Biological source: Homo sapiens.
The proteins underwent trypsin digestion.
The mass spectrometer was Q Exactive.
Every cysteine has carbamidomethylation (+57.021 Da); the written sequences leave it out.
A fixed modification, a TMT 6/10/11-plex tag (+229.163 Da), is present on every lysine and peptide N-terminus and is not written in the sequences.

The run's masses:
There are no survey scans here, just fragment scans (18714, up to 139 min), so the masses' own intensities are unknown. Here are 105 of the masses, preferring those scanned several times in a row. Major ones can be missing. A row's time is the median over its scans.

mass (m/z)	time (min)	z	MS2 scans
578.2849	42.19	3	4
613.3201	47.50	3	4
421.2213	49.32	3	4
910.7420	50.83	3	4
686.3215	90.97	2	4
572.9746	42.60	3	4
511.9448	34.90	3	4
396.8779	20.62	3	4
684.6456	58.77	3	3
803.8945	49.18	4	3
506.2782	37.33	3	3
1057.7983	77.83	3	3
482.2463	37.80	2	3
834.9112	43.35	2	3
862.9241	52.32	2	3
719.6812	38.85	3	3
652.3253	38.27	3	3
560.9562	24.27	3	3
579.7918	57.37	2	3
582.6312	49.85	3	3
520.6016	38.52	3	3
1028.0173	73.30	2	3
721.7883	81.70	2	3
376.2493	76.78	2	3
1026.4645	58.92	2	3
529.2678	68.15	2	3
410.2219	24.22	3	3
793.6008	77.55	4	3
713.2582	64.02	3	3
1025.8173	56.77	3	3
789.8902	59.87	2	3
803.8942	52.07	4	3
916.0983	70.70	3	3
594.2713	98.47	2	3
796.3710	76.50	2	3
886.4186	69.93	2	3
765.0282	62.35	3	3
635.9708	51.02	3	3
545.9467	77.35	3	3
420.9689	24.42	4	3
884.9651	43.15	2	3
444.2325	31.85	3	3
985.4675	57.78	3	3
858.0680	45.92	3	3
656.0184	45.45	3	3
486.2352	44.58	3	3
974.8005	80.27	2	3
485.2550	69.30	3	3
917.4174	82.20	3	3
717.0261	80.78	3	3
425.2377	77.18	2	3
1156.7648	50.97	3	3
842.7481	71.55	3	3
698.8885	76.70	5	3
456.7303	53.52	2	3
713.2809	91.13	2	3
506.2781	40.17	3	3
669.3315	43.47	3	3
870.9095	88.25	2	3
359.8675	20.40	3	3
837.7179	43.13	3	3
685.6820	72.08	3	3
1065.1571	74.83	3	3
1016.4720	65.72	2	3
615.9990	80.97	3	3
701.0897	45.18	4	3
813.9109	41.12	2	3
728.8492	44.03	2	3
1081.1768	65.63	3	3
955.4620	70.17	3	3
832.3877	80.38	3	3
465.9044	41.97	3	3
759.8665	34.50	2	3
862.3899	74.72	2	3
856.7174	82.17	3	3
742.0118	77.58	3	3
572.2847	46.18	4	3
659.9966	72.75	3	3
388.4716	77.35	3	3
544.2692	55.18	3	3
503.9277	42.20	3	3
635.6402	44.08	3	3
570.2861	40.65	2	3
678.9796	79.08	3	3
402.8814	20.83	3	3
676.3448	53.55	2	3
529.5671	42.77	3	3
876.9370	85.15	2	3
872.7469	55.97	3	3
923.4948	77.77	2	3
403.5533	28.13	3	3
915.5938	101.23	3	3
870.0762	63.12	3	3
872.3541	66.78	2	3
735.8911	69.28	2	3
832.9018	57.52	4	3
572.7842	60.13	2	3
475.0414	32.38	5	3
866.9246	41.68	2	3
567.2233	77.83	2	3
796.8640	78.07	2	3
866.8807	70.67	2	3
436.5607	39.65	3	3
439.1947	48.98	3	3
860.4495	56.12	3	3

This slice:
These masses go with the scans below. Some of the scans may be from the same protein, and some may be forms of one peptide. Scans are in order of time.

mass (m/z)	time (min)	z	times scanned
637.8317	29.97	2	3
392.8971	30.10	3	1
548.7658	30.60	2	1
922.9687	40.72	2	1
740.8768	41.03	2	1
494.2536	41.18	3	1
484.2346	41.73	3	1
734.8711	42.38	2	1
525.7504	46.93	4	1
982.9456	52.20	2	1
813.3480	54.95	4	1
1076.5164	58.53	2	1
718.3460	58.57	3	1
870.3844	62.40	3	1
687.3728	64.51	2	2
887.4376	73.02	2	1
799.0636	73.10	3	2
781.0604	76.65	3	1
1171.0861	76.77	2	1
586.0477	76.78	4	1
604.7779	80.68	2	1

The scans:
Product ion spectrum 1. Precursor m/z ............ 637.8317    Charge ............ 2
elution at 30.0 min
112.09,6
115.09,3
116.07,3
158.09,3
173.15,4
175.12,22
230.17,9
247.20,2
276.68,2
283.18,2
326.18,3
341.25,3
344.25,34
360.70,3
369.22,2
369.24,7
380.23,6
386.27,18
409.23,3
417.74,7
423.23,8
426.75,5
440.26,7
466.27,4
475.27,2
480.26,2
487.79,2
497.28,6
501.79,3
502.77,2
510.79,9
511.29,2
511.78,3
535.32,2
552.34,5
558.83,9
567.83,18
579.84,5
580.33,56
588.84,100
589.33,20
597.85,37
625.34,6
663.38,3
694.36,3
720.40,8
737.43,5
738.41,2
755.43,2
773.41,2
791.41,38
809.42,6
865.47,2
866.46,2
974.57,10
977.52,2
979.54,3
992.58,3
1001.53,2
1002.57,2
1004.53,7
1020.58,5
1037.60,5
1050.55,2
Likeliest peptide: RPS[+79.9663]QGPPAR, probability 99%
Peak assignments:
- imm R-NH3, 112.09
- y1-NH3, 158.09
- y1, 175.12
- intact tag, 230.17
- y3-NH3, 326.18
- b5-H3PO4^2, 369.22
- b1, 386.27
- b6-H3PO4^2, 417.74
- y4-NH3, 423.23
- y4, 440.26
- b7-H3PO4^2, 466.27
- y5-NH3, 480.26
- y5, 497.28
- b8-H3PO4^2, 501.79
- b3-H3PO4, 552.34
- p-H3PO4^2, 588.84
- y6, 625.34
- y7-H3PO4, 694.36
- b5-H3PO4, 737.43
- y8-H3PO4, 791.41
- b8-H3PO4, 1002.57

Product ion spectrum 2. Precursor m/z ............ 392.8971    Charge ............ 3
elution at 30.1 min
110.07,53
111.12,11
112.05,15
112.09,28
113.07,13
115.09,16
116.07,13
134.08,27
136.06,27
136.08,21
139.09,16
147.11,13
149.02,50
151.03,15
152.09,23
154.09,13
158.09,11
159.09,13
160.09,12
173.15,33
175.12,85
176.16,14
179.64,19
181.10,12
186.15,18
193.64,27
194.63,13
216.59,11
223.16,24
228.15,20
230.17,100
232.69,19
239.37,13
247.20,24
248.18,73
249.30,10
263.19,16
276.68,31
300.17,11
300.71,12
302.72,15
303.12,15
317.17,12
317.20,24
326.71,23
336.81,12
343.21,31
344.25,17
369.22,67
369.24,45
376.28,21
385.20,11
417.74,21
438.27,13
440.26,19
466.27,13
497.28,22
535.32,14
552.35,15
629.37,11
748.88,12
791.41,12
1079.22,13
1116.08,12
Compared with scan 1, this peptide measures about 97.98 Da lighter. Shared peaks include that scan's y1, y4 and y5.
Likeliest peptide: RPS[-18.0106]QGPPAR, probability 90%
Peak assignments:
- imm R-NH3, 112.09
- y1-NH3, 158.09
- y1, 175.12
- b1^2, 193.64
- intact tag, 230.17
- b3^2, 276.68
- y3, 343.21
- b5^2, 369.22
- b6^2, 417.74
- y4, 440.26
- b7^2, 466.27
- y5, 497.28
- b3-NH3, 535.32
- b3, 552.35
- y8, 791.41

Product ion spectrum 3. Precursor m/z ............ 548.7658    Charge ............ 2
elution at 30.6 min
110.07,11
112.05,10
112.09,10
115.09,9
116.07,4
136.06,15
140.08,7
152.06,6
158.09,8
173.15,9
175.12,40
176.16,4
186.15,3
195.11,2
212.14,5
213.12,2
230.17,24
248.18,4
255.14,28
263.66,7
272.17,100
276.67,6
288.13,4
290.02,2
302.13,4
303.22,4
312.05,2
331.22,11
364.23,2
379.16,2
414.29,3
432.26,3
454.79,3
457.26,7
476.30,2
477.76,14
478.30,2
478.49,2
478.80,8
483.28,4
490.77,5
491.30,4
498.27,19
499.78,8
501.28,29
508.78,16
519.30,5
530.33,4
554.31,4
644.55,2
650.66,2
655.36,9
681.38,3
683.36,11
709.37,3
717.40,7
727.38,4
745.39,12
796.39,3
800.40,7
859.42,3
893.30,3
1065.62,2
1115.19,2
Likeliest peptide: TTS[+79.9663]PEPR, probability 98%
Peak assignments:
- imm R-NH3, 112.09
- y1-NH3, 158.09
- y1, 175.12
- intact tag, 230.17
- y2-NH3, 255.14
- y2, 272.17
- a1, 303.22
- b1, 331.22
- b2, 432.26
- y4, 498.27
- p-H3PO4^2, 499.78
- b3-H3PO4, 501.28
- b5-H3PO4, 727.38

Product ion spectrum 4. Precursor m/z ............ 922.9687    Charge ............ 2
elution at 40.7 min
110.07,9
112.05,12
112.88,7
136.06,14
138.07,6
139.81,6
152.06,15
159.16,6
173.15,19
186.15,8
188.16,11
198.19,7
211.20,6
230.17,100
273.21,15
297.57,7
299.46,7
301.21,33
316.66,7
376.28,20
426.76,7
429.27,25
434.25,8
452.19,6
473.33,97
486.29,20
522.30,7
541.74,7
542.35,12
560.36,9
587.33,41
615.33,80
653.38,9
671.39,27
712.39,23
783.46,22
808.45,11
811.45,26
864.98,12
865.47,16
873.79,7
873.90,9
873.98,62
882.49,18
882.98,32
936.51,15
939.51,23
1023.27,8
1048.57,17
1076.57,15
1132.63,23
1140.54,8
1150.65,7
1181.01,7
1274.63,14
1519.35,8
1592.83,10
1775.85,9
Likeliest peptide: AQGEPVAGHES[+79.9663]PK, probability 99%
Peak assignments:
- imm H, 110.07
- intact tag, 230.17
- a1, 273.21
- b1, 301.21
- y1, 376.28
- b2, 429.27
- y2, 473.33
- b3, 486.29
- y3-H3PO4, 542.35
- a4, 587.33
- b4, 615.33
- y4-H3PO4, 671.39
- b5, 712.39
- a6, 783.46
- y5-H3PO4, 808.45
- b6, 811.45
- b7-NH3, 865.47
- p-H3PO4^2, 873.98
- b7, 882.49
- y7-H3PO4, 936.51
- b8, 939.51
- a9, 1048.57
- b9, 1076.57
- y9-H3PO4, 1132.63
- b11-H3PO4, 1274.63

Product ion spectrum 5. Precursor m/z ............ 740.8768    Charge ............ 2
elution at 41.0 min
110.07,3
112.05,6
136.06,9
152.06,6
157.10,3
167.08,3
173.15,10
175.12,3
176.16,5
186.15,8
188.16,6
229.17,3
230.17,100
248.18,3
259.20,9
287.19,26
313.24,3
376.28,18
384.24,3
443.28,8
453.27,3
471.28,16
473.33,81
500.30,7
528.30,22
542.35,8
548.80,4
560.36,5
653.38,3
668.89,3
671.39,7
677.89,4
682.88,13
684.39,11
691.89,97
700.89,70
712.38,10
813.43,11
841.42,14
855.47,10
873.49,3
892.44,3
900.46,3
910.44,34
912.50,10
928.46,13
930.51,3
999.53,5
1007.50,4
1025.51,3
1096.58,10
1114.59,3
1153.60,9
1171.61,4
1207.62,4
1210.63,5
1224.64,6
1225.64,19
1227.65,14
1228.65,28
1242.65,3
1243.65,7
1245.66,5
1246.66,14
Likeliest peptide: GPSGPSES[+79.9663]PK, probability 99%
Peak assignments:
- intact tag, 230.17
- a1, 259.20
- b1, 287.19
- y1, 376.28
- b2, 384.24
- a3, 443.28
- b3-H2O, 453.27
- b3, 471.28
- y2, 473.33
- a4, 500.30
- b4, 528.30
- y3-H3PO4, 542.35
- y9-H3PO4^2, 548.80
- y4-H3PO4, 671.39
- a6, 684.39
- p-H3PO4^2, 691.89
- b6, 712.38
- a7, 813.43
- b7, 841.42
- y6-H3PO4, 855.47
- b8-H3PO4, 910.44
- y7-H3PO4, 912.50
- y8-H3PO4, 999.53
- b9-H3PO4, 1007.50
- y9-H3PO4, 1096.58

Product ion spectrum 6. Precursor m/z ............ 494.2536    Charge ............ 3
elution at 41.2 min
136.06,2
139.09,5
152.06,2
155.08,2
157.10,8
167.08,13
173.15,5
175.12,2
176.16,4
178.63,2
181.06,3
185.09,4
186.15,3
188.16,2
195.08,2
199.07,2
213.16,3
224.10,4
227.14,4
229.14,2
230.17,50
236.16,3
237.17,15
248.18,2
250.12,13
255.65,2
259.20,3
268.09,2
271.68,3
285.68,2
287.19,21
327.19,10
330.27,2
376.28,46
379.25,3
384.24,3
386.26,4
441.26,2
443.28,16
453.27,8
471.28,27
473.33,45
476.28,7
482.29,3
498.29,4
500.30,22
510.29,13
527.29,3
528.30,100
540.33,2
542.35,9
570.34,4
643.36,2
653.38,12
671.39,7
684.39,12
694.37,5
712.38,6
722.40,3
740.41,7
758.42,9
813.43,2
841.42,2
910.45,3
The same neutral mass as scan 5, at another charge and at about the same time. The peaks in common include scan 5's b1, b2, b3, b4, b6, b7, y1 and y2.
Likeliest peptide: GPSGPSES[+79.9663]PK, probability 99%
Peak assignments:
- internal GP, 155.08
- internal PS-CO, 157.10
- internal PS-H2O, 167.08
- internal PS, 185.09
- intact tag, 230.17
- y2^2, 237.17
- a1, 259.20
- y3-H3PO4^2, 271.68
- b1, 287.19
- y1, 376.28
- b2, 384.24
- a3, 443.28
- b3-H2O, 453.27
- b3, 471.28
- y2, 473.33
- a4, 500.30
- b4-H2O, 510.29
- b4, 528.30
- y3-H3PO4, 542.35
- y4-H3PO4, 671.39
- a6, 684.39
- b6-H2O, 694.37
- b6, 712.38
- y5-H3PO4, 758.42
- a7, 813.43
- b7, 841.42
- b8-H3PO4, 910.45

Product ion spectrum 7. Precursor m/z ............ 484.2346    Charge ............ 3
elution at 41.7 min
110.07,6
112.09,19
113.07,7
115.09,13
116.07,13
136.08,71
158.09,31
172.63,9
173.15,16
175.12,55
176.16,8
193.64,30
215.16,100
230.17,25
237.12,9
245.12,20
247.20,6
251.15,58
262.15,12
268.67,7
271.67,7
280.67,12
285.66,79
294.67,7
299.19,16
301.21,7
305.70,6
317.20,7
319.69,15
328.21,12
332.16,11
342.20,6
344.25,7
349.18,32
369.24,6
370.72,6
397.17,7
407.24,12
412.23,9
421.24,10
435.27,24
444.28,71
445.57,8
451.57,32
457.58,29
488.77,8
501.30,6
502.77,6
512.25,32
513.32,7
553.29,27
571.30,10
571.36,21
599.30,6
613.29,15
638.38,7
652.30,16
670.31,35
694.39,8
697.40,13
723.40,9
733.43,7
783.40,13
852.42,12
Likeliest peptide: RDS[+79.9663]LGTYSSR, probability 99%
Peak assignments:
- imm R-NH3, 112.09
- imm Y, 136.08
- y1-NH3, 158.09
- y1, 175.12
- b1^2, 193.64
- intact tag, 230.17
- y2-NH3, 245.12
- b2^2, 251.15
- y2, 262.15
- b3-H3PO4^2, 285.66
- y3-NH3, 332.16
- b4-H3PO4^2, 342.20
- y3, 349.18
- b5-H3PO4^2, 370.72
- b6-H3PO4^2, 421.24
- p-H3PO4^3, 451.57
- b2, 501.30
- b7-H3PO4^2, 502.77
- y4, 512.25
- y5, 613.29
- y6-H2O, 652.30
- y6, 670.31
- y7, 783.40
- y8-H3PO4, 852.42

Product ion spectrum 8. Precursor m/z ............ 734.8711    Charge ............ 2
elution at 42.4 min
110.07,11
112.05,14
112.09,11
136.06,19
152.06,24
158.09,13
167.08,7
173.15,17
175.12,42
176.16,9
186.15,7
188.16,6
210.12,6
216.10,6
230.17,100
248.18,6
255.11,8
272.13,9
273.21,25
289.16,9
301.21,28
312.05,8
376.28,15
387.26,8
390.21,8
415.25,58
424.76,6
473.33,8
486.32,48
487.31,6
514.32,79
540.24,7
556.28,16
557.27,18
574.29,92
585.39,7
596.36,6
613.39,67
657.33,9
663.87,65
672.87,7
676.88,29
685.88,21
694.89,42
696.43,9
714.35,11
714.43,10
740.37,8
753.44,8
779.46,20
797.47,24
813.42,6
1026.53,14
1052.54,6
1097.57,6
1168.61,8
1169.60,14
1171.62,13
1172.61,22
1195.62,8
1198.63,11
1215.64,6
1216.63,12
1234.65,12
Likeliest peptide: ANVVTT[+79.9663]PSTNR, probability 99%
Peak assignments:
- imm R-NH3, 112.09
- y1-NH3, 158.09
- y1, 175.12
- internal TN, 216.10
- intact tag, 230.17
- y2-NH3, 272.13
- a1, 273.21
- y2, 289.16
- b1, 301.21
- a2, 387.26
- y3, 390.21
- b2, 415.25
- a3, 486.32
- b3, 514.32
- y5-H2O, 556.28
- y5-NH3, 557.27
- y5, 574.29
- a4, 585.39
- b4-NH3, 596.36
- b4, 613.39
- y6-H3PO4, 657.33
- p-H3PO4^2, 685.88
- b5-H2O, 696.43
- b5, 714.43
- b6-H3PO4, 797.47

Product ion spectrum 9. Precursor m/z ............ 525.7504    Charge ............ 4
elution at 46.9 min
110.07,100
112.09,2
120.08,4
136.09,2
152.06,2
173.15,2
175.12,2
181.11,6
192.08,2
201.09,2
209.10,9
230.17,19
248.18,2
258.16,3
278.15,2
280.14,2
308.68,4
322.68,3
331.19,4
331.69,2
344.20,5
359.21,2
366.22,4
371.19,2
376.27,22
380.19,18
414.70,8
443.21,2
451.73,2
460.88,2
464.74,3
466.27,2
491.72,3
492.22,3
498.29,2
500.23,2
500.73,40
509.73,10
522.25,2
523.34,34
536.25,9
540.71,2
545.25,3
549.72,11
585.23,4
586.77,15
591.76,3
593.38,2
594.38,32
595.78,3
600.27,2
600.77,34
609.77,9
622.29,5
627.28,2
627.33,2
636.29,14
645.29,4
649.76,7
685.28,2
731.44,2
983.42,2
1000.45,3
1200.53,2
Likeliest peptide: EREDS[+79.9663]GDAEAHAFK, probability 99%
Peak assignments:
- imm H, 110.07
- imm R-NH3, 112.09
- imm F, 120.08
- internal AH-CO, 181.11
- internal AE, 201.09
- internal AH, 209.10
- intact tag, 230.17
- b2^2, 258.16
- internal AHA, 280.14
- b3^2, 322.68
- b1, 359.21
- y4^2, 366.22
- b4-H2O^2, 371.19
- y1, 376.27
- b4^2, 380.19
- b5-H3PO4^2, 414.70
- b6-H3PO4^2, 443.21
- b2-NH3, 498.29
- b7-H3PO4^2, 500.73
- y2, 523.34
- b8-H3PO4^2, 536.25
- b7-H2O^2, 540.71
- b7^2, 549.72
- b8^2, 585.23
- y3, 594.38
- b9-H3PO4^2, 600.77
- b3-NH3, 627.33
- b10-H3PO4^2, 636.29
- b9^2, 649.76
- b10^2, 685.28
- y4, 731.44
- b7-H3PO4, 1000.45
- b9-H3PO4, 1200.53

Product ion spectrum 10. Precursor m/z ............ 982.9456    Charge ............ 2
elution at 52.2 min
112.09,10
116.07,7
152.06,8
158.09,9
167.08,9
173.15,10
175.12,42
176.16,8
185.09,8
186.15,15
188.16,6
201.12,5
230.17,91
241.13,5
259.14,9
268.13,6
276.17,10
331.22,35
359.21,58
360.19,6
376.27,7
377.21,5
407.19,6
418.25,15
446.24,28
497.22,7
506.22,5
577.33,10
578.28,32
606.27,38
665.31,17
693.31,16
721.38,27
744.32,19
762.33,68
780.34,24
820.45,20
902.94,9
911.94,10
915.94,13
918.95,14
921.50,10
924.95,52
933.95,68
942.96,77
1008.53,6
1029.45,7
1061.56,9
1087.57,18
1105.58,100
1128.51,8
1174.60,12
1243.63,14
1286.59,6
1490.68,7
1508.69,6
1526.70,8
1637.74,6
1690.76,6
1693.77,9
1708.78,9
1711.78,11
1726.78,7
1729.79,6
Likeliest peptide: ESCSS[+79.9663]PSTVGSSLTTR, probability 95%
Peak assignments:
- imm R-NH3, 112.09
- y1-NH3, 158.09
- internal PS-H2O, 167.08
- y1, 175.12
- internal PS, 185.09
- internal TV, 201.12
- intact tag, 230.17
- y2-NH3, 259.14
- y2, 276.17
- a1, 331.22
- b1, 359.21
- y3-NH3, 360.19
- y3, 377.21
- a2, 418.25
- b2, 446.24
- y5, 577.33
- a3, 578.28
- b3, 606.27
- a4, 665.31
- b4, 693.31
- y7, 721.38
- b5-H3PO4, 762.33
- y8, 820.45
- y9, 921.50
- p-H3PO4^2, 933.95
- y10, 1008.53
- y11-H2O, 1087.57
- y11, 1105.58
- y12-H3PO4, 1174.60
- b13-H3PO4, 1490.68
- y15-H3PO4, 1508.69

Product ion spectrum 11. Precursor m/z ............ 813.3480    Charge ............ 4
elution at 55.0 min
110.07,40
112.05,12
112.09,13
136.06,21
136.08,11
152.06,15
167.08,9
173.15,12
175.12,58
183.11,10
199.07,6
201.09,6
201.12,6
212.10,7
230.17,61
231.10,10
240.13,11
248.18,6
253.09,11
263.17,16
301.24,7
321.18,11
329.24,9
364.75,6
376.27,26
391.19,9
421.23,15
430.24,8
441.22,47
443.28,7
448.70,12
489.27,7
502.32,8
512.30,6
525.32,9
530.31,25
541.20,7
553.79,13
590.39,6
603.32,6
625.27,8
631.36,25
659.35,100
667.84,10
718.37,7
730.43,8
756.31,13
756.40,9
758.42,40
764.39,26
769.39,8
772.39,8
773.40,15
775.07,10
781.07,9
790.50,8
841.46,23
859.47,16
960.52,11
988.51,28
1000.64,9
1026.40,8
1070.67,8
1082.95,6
Likeliest peptide: VGGSEVTELSGSGHDSSYYDDRS[+79.9663]DHER, probability 98%
Peak assignments:
- imm H, 110.07
- imm R-NH3, 112.09
- imm Y, 136.08
- y1, 175.12
- internal VT-H2O, 183.11
- internal VT, 201.12
- intact tag, 230.17
- internal TE, 231.10
- internal HD, 253.09
- a1, 301.24
- b1, 329.24
- y6-H3PO4^2, 391.19
- y3, 441.22
- b3, 443.28
- y7-H3PO4^2, 448.70
- a4, 502.32
- b4-H2O, 512.30
- b4, 530.31
- y5-H3PO4, 625.27
- a5, 631.36
- b5, 659.35
- a6, 730.43
- y12-H3PO4^2, 756.31
- b6, 758.42
- b7-H2O, 841.46
- b7, 859.47
- a8, 960.52
- b8, 988.51
- y18-H3PO4^2, 1026.40
- y19-H3PO4^2, 1082.95

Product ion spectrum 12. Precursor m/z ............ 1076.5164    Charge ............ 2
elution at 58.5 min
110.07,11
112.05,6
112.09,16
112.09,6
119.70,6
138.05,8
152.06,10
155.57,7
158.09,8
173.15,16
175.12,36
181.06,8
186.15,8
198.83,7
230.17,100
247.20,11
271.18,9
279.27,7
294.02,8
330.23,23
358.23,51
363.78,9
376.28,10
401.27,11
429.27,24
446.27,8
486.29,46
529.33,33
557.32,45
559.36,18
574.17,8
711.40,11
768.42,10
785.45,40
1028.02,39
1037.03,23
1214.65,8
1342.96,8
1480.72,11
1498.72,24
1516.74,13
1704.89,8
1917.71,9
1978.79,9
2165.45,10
Likeliest peptide: QAGAPGGSSGSGGS[+79.9663]PELSALR, probability 70%; QAGAPGGS[+79.9663]SGSGGSPELSALR, probability 10%; QAGAPGGSS[+79.9663]GSGGSPELSALR, probability 10%; QAGAPGGSSGS[+79.9663]GGSPELSALR, probability 10%
The fragments leave the site open.
Peak assignments for the first candidate:
- imm R-NH3, 112.09
- y1-NH3, 158.09
- y1, 175.12
- intact tag, 230.17
- y2-NH3, 271.18
- a1, 330.23
- b1, 358.23
- a2, 401.27
- b2, 429.27
- y4, 446.27
- b3, 486.29
- a4, 529.33
- b4, 557.32
- y5, 559.36
- b6, 711.40
- b7, 768.42
- y7, 785.45

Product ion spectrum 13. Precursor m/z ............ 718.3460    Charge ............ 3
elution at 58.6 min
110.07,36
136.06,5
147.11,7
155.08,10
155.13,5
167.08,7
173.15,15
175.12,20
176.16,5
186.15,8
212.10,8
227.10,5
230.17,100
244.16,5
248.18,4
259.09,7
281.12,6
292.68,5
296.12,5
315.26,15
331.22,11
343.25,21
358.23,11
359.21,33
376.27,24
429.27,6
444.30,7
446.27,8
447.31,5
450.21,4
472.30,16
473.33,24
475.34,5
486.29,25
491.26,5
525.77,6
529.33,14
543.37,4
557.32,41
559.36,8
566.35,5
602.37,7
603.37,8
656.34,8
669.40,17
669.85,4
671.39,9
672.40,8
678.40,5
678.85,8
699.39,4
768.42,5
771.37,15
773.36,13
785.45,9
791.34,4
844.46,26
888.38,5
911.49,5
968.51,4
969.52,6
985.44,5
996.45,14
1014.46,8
Likeliest peptide: QAGAPGGSSGSGGS[+79.9663]PELSALR with an M+1 precursor, probability 85%
Peak assignments:
- y1, 175.12
- intact tag, 230.17
- b1, 358.23
- b2, 429.27
- y4, 446.27
- b3, 486.29
- a4, 529.33
- b4, 557.32
- y5, 559.36
- b7, 768.42
- y7, 785.45
- y9-H3PO4, 911.49
- y10-H3PO4, 968.51
- y10-H3PO4 M+1, 969.52

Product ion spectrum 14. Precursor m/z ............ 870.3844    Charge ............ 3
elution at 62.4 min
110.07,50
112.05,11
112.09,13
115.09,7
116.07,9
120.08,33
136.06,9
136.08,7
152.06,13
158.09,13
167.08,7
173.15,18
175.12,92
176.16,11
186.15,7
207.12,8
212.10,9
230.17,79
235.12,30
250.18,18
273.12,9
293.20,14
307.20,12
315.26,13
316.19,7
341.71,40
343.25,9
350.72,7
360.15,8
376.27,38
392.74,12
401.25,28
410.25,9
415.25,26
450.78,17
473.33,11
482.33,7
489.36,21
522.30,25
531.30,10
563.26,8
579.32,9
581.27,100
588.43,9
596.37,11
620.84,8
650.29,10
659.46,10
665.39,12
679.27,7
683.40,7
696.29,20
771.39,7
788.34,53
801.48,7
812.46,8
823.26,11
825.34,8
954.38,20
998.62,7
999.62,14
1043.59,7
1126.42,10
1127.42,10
Likeliest peptide: IRNSFVNNT[+79.9663]QGDEEN[+0.9840]GFSDR, probability 60%
Peak assignments:
- imm R-NH3, 112.09
- imm F, 120.08
- y1-NH3, 158.09
- y1, 175.12
- intact tag, 230.17
- b2^2, 250.18
- y2-NH3, 273.12
- b3^2, 307.20
- a1, 315.26
- b4-H2O^2, 341.71
- b1, 343.25
- b4^2, 350.72
- y3-NH3, 360.15
- b5-H2O^2, 415.25
- b2-NH3, 482.33
- b7-NH3^2, 522.30
- y5-H2O, 563.26
- y5, 581.27
- b3-NH3, 596.37
- y6-NH3, 679.27
- b4-NH3, 683.40
- y6, 696.29
- y7, 825.34
- y8, 954.38
- y10, 1126.42
- y10 M+1, 1127.42

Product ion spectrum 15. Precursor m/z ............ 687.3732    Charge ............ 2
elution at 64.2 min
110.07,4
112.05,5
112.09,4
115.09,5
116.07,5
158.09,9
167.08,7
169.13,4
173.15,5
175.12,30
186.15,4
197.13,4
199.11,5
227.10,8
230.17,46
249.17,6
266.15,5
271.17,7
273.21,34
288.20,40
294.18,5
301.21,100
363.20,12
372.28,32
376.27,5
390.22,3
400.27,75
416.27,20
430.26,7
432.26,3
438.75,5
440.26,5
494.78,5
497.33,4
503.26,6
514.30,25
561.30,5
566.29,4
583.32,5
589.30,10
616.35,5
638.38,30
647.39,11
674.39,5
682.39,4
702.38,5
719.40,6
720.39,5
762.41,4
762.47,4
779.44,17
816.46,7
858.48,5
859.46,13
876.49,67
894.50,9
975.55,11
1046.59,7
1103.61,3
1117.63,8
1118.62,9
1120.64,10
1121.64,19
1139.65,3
Likeliest peptide: AVPPVS[+79.9663]PELR, probability 99%
Peak assignments:
- imm R-NH3, 112.09
- y1-NH3, 158.09
- internal VP-CO, 169.13
- y1, 175.12
- internal VP, 197.13
- internal PE-CO, 199.11
- internal PE, 227.10
- intact tag, 230.17
- y2-NH3, 271.17
- a1, 273.21
- y2, 288.20
- internal VPP, 294.18
- b1, 301.21
- a2, 372.28
- y7-H3PO4^2, 390.22
- b2, 400.27
- y8-H3PO4^2, 438.75
- b3, 497.33
- y4, 514.30
- y5-H3PO4, 583.32
- p-H3PO4^2, 638.38
- y6-H3PO4, 682.39
- b6-H3PO4, 762.47
- y7-H3PO4, 779.44
- y8-H3PO4, 876.49
- y9-H3PO4, 975.55

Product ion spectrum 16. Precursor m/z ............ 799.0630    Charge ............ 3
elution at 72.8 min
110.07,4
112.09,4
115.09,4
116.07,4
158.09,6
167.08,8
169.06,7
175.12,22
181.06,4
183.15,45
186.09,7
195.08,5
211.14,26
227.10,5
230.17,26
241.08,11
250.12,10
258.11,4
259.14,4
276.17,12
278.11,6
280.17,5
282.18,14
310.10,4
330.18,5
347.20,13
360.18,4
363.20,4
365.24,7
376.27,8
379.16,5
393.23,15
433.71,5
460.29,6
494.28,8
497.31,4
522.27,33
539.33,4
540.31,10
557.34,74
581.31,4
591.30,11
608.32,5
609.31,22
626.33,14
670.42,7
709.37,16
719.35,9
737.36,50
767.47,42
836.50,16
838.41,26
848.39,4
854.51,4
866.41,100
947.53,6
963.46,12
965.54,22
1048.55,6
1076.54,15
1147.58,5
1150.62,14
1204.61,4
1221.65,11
Likeliest peptide: YESQEPLAGQES[+79.9663]PLPLATR, probability 99%
Peak assignments:
- imm R-NH3, 112.09
- y1-NH3, 158.09
- y1, 175.12
- internal PL-CO, 183.15
- internal GQ, 186.09
- internal PL, 211.14
- internal EP, 227.10
- intact tag, 230.17
- internal QE, 258.11
- y2-NH3, 259.14
- y2, 276.17
- internal PLA, 282.18
- y3-NH3, 330.18
- y3, 347.20
- a1, 365.24
- b1, 393.23
- y4, 460.29
- a2, 494.28
- b2, 522.27
- y5-H2O, 539.33
- y5-NH3, 540.31
- y5, 557.34
- a3, 581.31
- b3-H2O, 591.30
- b3, 609.31
- y6, 670.42
- a4, 709.37
- b4-H2O, 719.35
- b4, 737.36
- y7, 767.47
- y8-H3PO4, 836.50
- a5, 838.41
- b5-H2O, 848.39
- b5, 866.41
- b6, 963.46
- y9-H3PO4, 965.54
- a7, 1048.55
- b7, 1076.54
- b8, 1147.58
- y11-H3PO4, 1150.62
- b9, 1204.61
- y12-H3PO4, 1221.65

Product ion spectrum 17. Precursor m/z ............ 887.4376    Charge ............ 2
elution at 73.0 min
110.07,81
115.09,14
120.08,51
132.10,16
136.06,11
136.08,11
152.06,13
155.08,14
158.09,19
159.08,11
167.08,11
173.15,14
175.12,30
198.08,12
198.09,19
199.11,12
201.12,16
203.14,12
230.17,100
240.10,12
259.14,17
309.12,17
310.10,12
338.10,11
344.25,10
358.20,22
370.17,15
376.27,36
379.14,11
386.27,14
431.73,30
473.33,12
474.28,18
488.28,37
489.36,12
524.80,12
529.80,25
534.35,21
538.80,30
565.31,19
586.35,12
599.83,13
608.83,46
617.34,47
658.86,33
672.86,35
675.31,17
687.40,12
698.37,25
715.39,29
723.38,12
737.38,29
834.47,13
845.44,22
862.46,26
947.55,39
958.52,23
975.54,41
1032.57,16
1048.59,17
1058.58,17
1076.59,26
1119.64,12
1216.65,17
Likeliest peptide: RAEEFLTAS[+79.9663]QEAL, probability 95%
Peak assignments:
- imm F, 120.08
- y1, 132.10
- y2, 203.14
- intact tag, 230.17
- b1, 386.27
- b6^2, 488.28
- b7-H2O^2, 529.80
- b7^2, 538.80
- b8-H2O^2, 565.31
- b3, 586.35
- b9-H3PO4^2, 608.83
- b10-H3PO4^2, 672.86
- a4, 687.40
- b4-NH3, 698.37
- b4, 715.39
- b11-H3PO4^2, 737.38
- a5, 834.47
- b5-NH3, 845.44
- b5, 862.46
- a6, 947.55
- b6-NH3, 958.52
- b6, 975.54
- b7-H2O, 1058.58
- b7, 1076.59
- b9-H3PO4, 1216.65

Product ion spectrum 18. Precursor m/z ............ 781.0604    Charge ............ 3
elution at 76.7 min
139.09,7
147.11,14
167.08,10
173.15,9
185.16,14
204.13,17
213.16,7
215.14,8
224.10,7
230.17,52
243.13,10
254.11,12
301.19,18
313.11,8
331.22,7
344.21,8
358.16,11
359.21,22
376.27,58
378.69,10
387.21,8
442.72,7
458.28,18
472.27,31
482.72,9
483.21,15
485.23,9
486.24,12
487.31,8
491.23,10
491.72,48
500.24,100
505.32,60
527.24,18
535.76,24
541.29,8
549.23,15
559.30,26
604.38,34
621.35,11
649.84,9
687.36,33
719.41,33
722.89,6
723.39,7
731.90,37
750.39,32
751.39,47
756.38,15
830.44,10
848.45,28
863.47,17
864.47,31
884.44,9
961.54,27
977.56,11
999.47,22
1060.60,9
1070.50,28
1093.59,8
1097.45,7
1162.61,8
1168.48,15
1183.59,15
Likeliest peptide: NQSQS[+79.9663]QDALVLEDVEK, probability 99%
Peak assignments:
- intact tag, 230.17
- b1, 344.21
- internal LED, 358.16
- y1, 376.27
- b2, 472.27
- y2-H2O, 487.31
- y2, 505.32
- b3-H2O, 541.29
- b3, 559.30
- y3, 604.38
- b4, 687.36
- y4, 719.41
- b5-H3PO4, 756.38
- y5-H2O, 830.44
- y5, 848.45
- b6-H3PO4, 884.44
- y6, 961.54
- y7, 1060.60
- b8-H3PO4, 1070.50
- b7, 1097.45
- b8, 1168.48
- b9-H3PO4, 1183.59

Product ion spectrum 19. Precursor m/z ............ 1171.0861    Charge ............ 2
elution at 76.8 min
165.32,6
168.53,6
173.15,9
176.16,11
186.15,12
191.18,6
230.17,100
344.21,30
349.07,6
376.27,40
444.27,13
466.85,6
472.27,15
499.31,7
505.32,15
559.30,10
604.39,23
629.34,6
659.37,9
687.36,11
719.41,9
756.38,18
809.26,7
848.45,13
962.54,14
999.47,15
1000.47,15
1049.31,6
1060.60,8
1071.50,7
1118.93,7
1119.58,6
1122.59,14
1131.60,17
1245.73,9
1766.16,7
Same neutral mass as scan 18, in a different charge state and at about the same time. Recurring here: that scan's b3, b4, y1, y2, y3, y4, y5 and y7.
Likeliest peptide: NQSQS[+79.9663]QDALVLEDVEK, probability 99%
Peak assignments:
- intact tag, 230.17
- b1, 344.21
- y1, 376.27
- a2, 444.27
- b2, 472.27
- y2, 505.32
- b3, 559.30
- y3, 604.39
- a4, 659.37
- b4, 687.36
- y4, 719.41
- b5-H3PO4, 756.38
- y5, 848.45
- y15^2, 999.47
- y7, 1060.60

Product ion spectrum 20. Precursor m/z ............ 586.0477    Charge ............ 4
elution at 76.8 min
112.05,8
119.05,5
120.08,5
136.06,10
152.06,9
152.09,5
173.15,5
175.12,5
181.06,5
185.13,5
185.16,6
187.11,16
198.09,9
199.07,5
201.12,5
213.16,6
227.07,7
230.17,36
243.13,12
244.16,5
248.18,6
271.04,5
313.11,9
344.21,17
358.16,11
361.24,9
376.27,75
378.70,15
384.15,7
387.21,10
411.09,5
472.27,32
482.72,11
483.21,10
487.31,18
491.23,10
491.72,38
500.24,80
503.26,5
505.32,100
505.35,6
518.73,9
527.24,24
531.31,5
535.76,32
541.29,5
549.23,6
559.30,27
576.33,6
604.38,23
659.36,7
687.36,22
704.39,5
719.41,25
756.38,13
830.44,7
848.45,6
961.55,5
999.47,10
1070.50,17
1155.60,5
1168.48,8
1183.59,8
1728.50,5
Same neutral mass as scan 18, at another charge and at about the same time. Shared peaks include scan 18's b4, b8, y1, y2, y3, y4, y5 and y6.
Likeliest peptide: NQSQS[+79.9663]QDALVLEDVEK, probability 99%
Peak assignments:
- internal AL, 185.13
- internal LV-CO, 185.16
- internal LV, 213.16
- intact tag, 230.17
- internal LE, 243.13
- y2-H2O^2, 244.16
- b1, 344.21
- internal LED, 358.16
- y1, 376.27
- internal S[+79.9663]QD, 411.09
- b2, 472.27
- y2-H2O, 487.31
- y2, 505.32
- a3, 531.31
- b3-H2O, 541.29
- b3, 559.30
- y3, 604.38
- a4, 659.36
- b4, 687.36
- y4, 719.41
- b5-H3PO4, 756.38
- y5-H2O, 830.44
- y5, 848.45
- y6, 961.55
- b8-H3PO4, 1070.50
- b8, 1168.48
- b9-H3PO4, 1183.59

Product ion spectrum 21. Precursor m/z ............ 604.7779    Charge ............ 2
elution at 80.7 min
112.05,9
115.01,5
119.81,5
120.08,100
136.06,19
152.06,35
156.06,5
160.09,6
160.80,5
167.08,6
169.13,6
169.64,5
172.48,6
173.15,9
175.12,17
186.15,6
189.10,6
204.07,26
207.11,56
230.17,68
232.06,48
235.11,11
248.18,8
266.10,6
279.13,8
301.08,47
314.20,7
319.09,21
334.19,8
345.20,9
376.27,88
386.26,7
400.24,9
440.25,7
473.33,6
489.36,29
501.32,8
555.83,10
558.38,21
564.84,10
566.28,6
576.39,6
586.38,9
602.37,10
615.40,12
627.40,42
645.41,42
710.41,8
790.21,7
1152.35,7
Likeliest peptide: no peptide assigned

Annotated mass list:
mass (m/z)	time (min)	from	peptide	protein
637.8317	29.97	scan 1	RPS[+79.9663]QGPPAR	TNKS1BP1
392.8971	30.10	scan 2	RPS[-18.0106]QGPPAR	TNKS1BP1
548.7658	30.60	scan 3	TTS[+79.9663]PEPR	CHAMP1
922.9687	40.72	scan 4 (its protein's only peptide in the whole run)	AQGEPVAGHES[+79.9663]PK	SEC31A (rests on one peptide)
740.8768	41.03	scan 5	GPSGPSES[+79.9663]PK	CHAMP1
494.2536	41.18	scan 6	GPSGPSES[+79.9663]PK	CHAMP1
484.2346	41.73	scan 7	RDS[+79.9663]LGTYSSR	TNKS1BP1
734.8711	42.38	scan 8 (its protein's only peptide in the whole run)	ANVVTT[+79.9663]PSTNR	ANKHD1 (rests on one peptide)
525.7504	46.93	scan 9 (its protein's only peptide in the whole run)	EREDS[+79.9663]GDAEAHAFK	BRD7 (rests on one peptide)
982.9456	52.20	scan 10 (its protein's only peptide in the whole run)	ESCSS[+79.9663]PSTVGSSLTTR	EMSY (rests on one peptide)
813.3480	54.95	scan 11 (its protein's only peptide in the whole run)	VGGSEVTELSGSGHDSSYYDDRS[+79.9663]DHER	BRD9 (rests on one peptide)
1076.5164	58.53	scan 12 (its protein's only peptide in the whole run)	QAGAPGGSSGSGGS[+79.9663]PELSALR (site uncertain)	AMOTL2 (rests on one peptide)
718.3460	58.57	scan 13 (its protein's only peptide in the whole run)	QAGAPGGSSGSGGS[+79.9663]PELSALR with an M+1 precursor	AMOTL2 (rests on one peptide)
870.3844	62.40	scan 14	IRNSFVNNT[+79.9663]QGDEEN[+0.9840]GFSDR (uncertain)	ARHGAP5, if the peptide is right
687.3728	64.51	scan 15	AVPPVS[+79.9663]PELR	CHAMP1
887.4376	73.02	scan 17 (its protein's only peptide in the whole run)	RAEEFLTAS[+79.9663]QEAL	PPP2R5D (rests on one peptide)
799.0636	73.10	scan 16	YESQEPLAGQES[+79.9663]PLPLATR	TNKS1BP1
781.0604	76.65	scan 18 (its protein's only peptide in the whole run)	NQSQS[+79.9663]QDALVLEDVEK	ABCC2 (rests on one peptide)
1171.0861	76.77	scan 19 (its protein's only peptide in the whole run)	NQSQS[+79.9663]QDALVLEDVEK	ABCC2 (rests on one peptide)
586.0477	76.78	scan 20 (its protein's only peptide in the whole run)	NQSQS[+79.9663]QDALVLEDVEK	ABCC2 (rests on one peptide)
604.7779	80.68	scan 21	unassigned	-

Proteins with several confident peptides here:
- Scans 1, 2, 7 and 16: 3 peptides of 182 kDa tankyrase-1-binding protein (TNKS1BP1, Q9C0C2). These scans cover residues 590-608, 870-879 and 1543-1551 of its 1729 residues.
- Scans 3, 5, 6 and 15: 3 peptides of Chromosome alignment-maintaining phosphoprotein 1 (CHAMP1, Q96JM3). These scans cover residues 273-279, 411-420 and 500-509 of its 812 residues.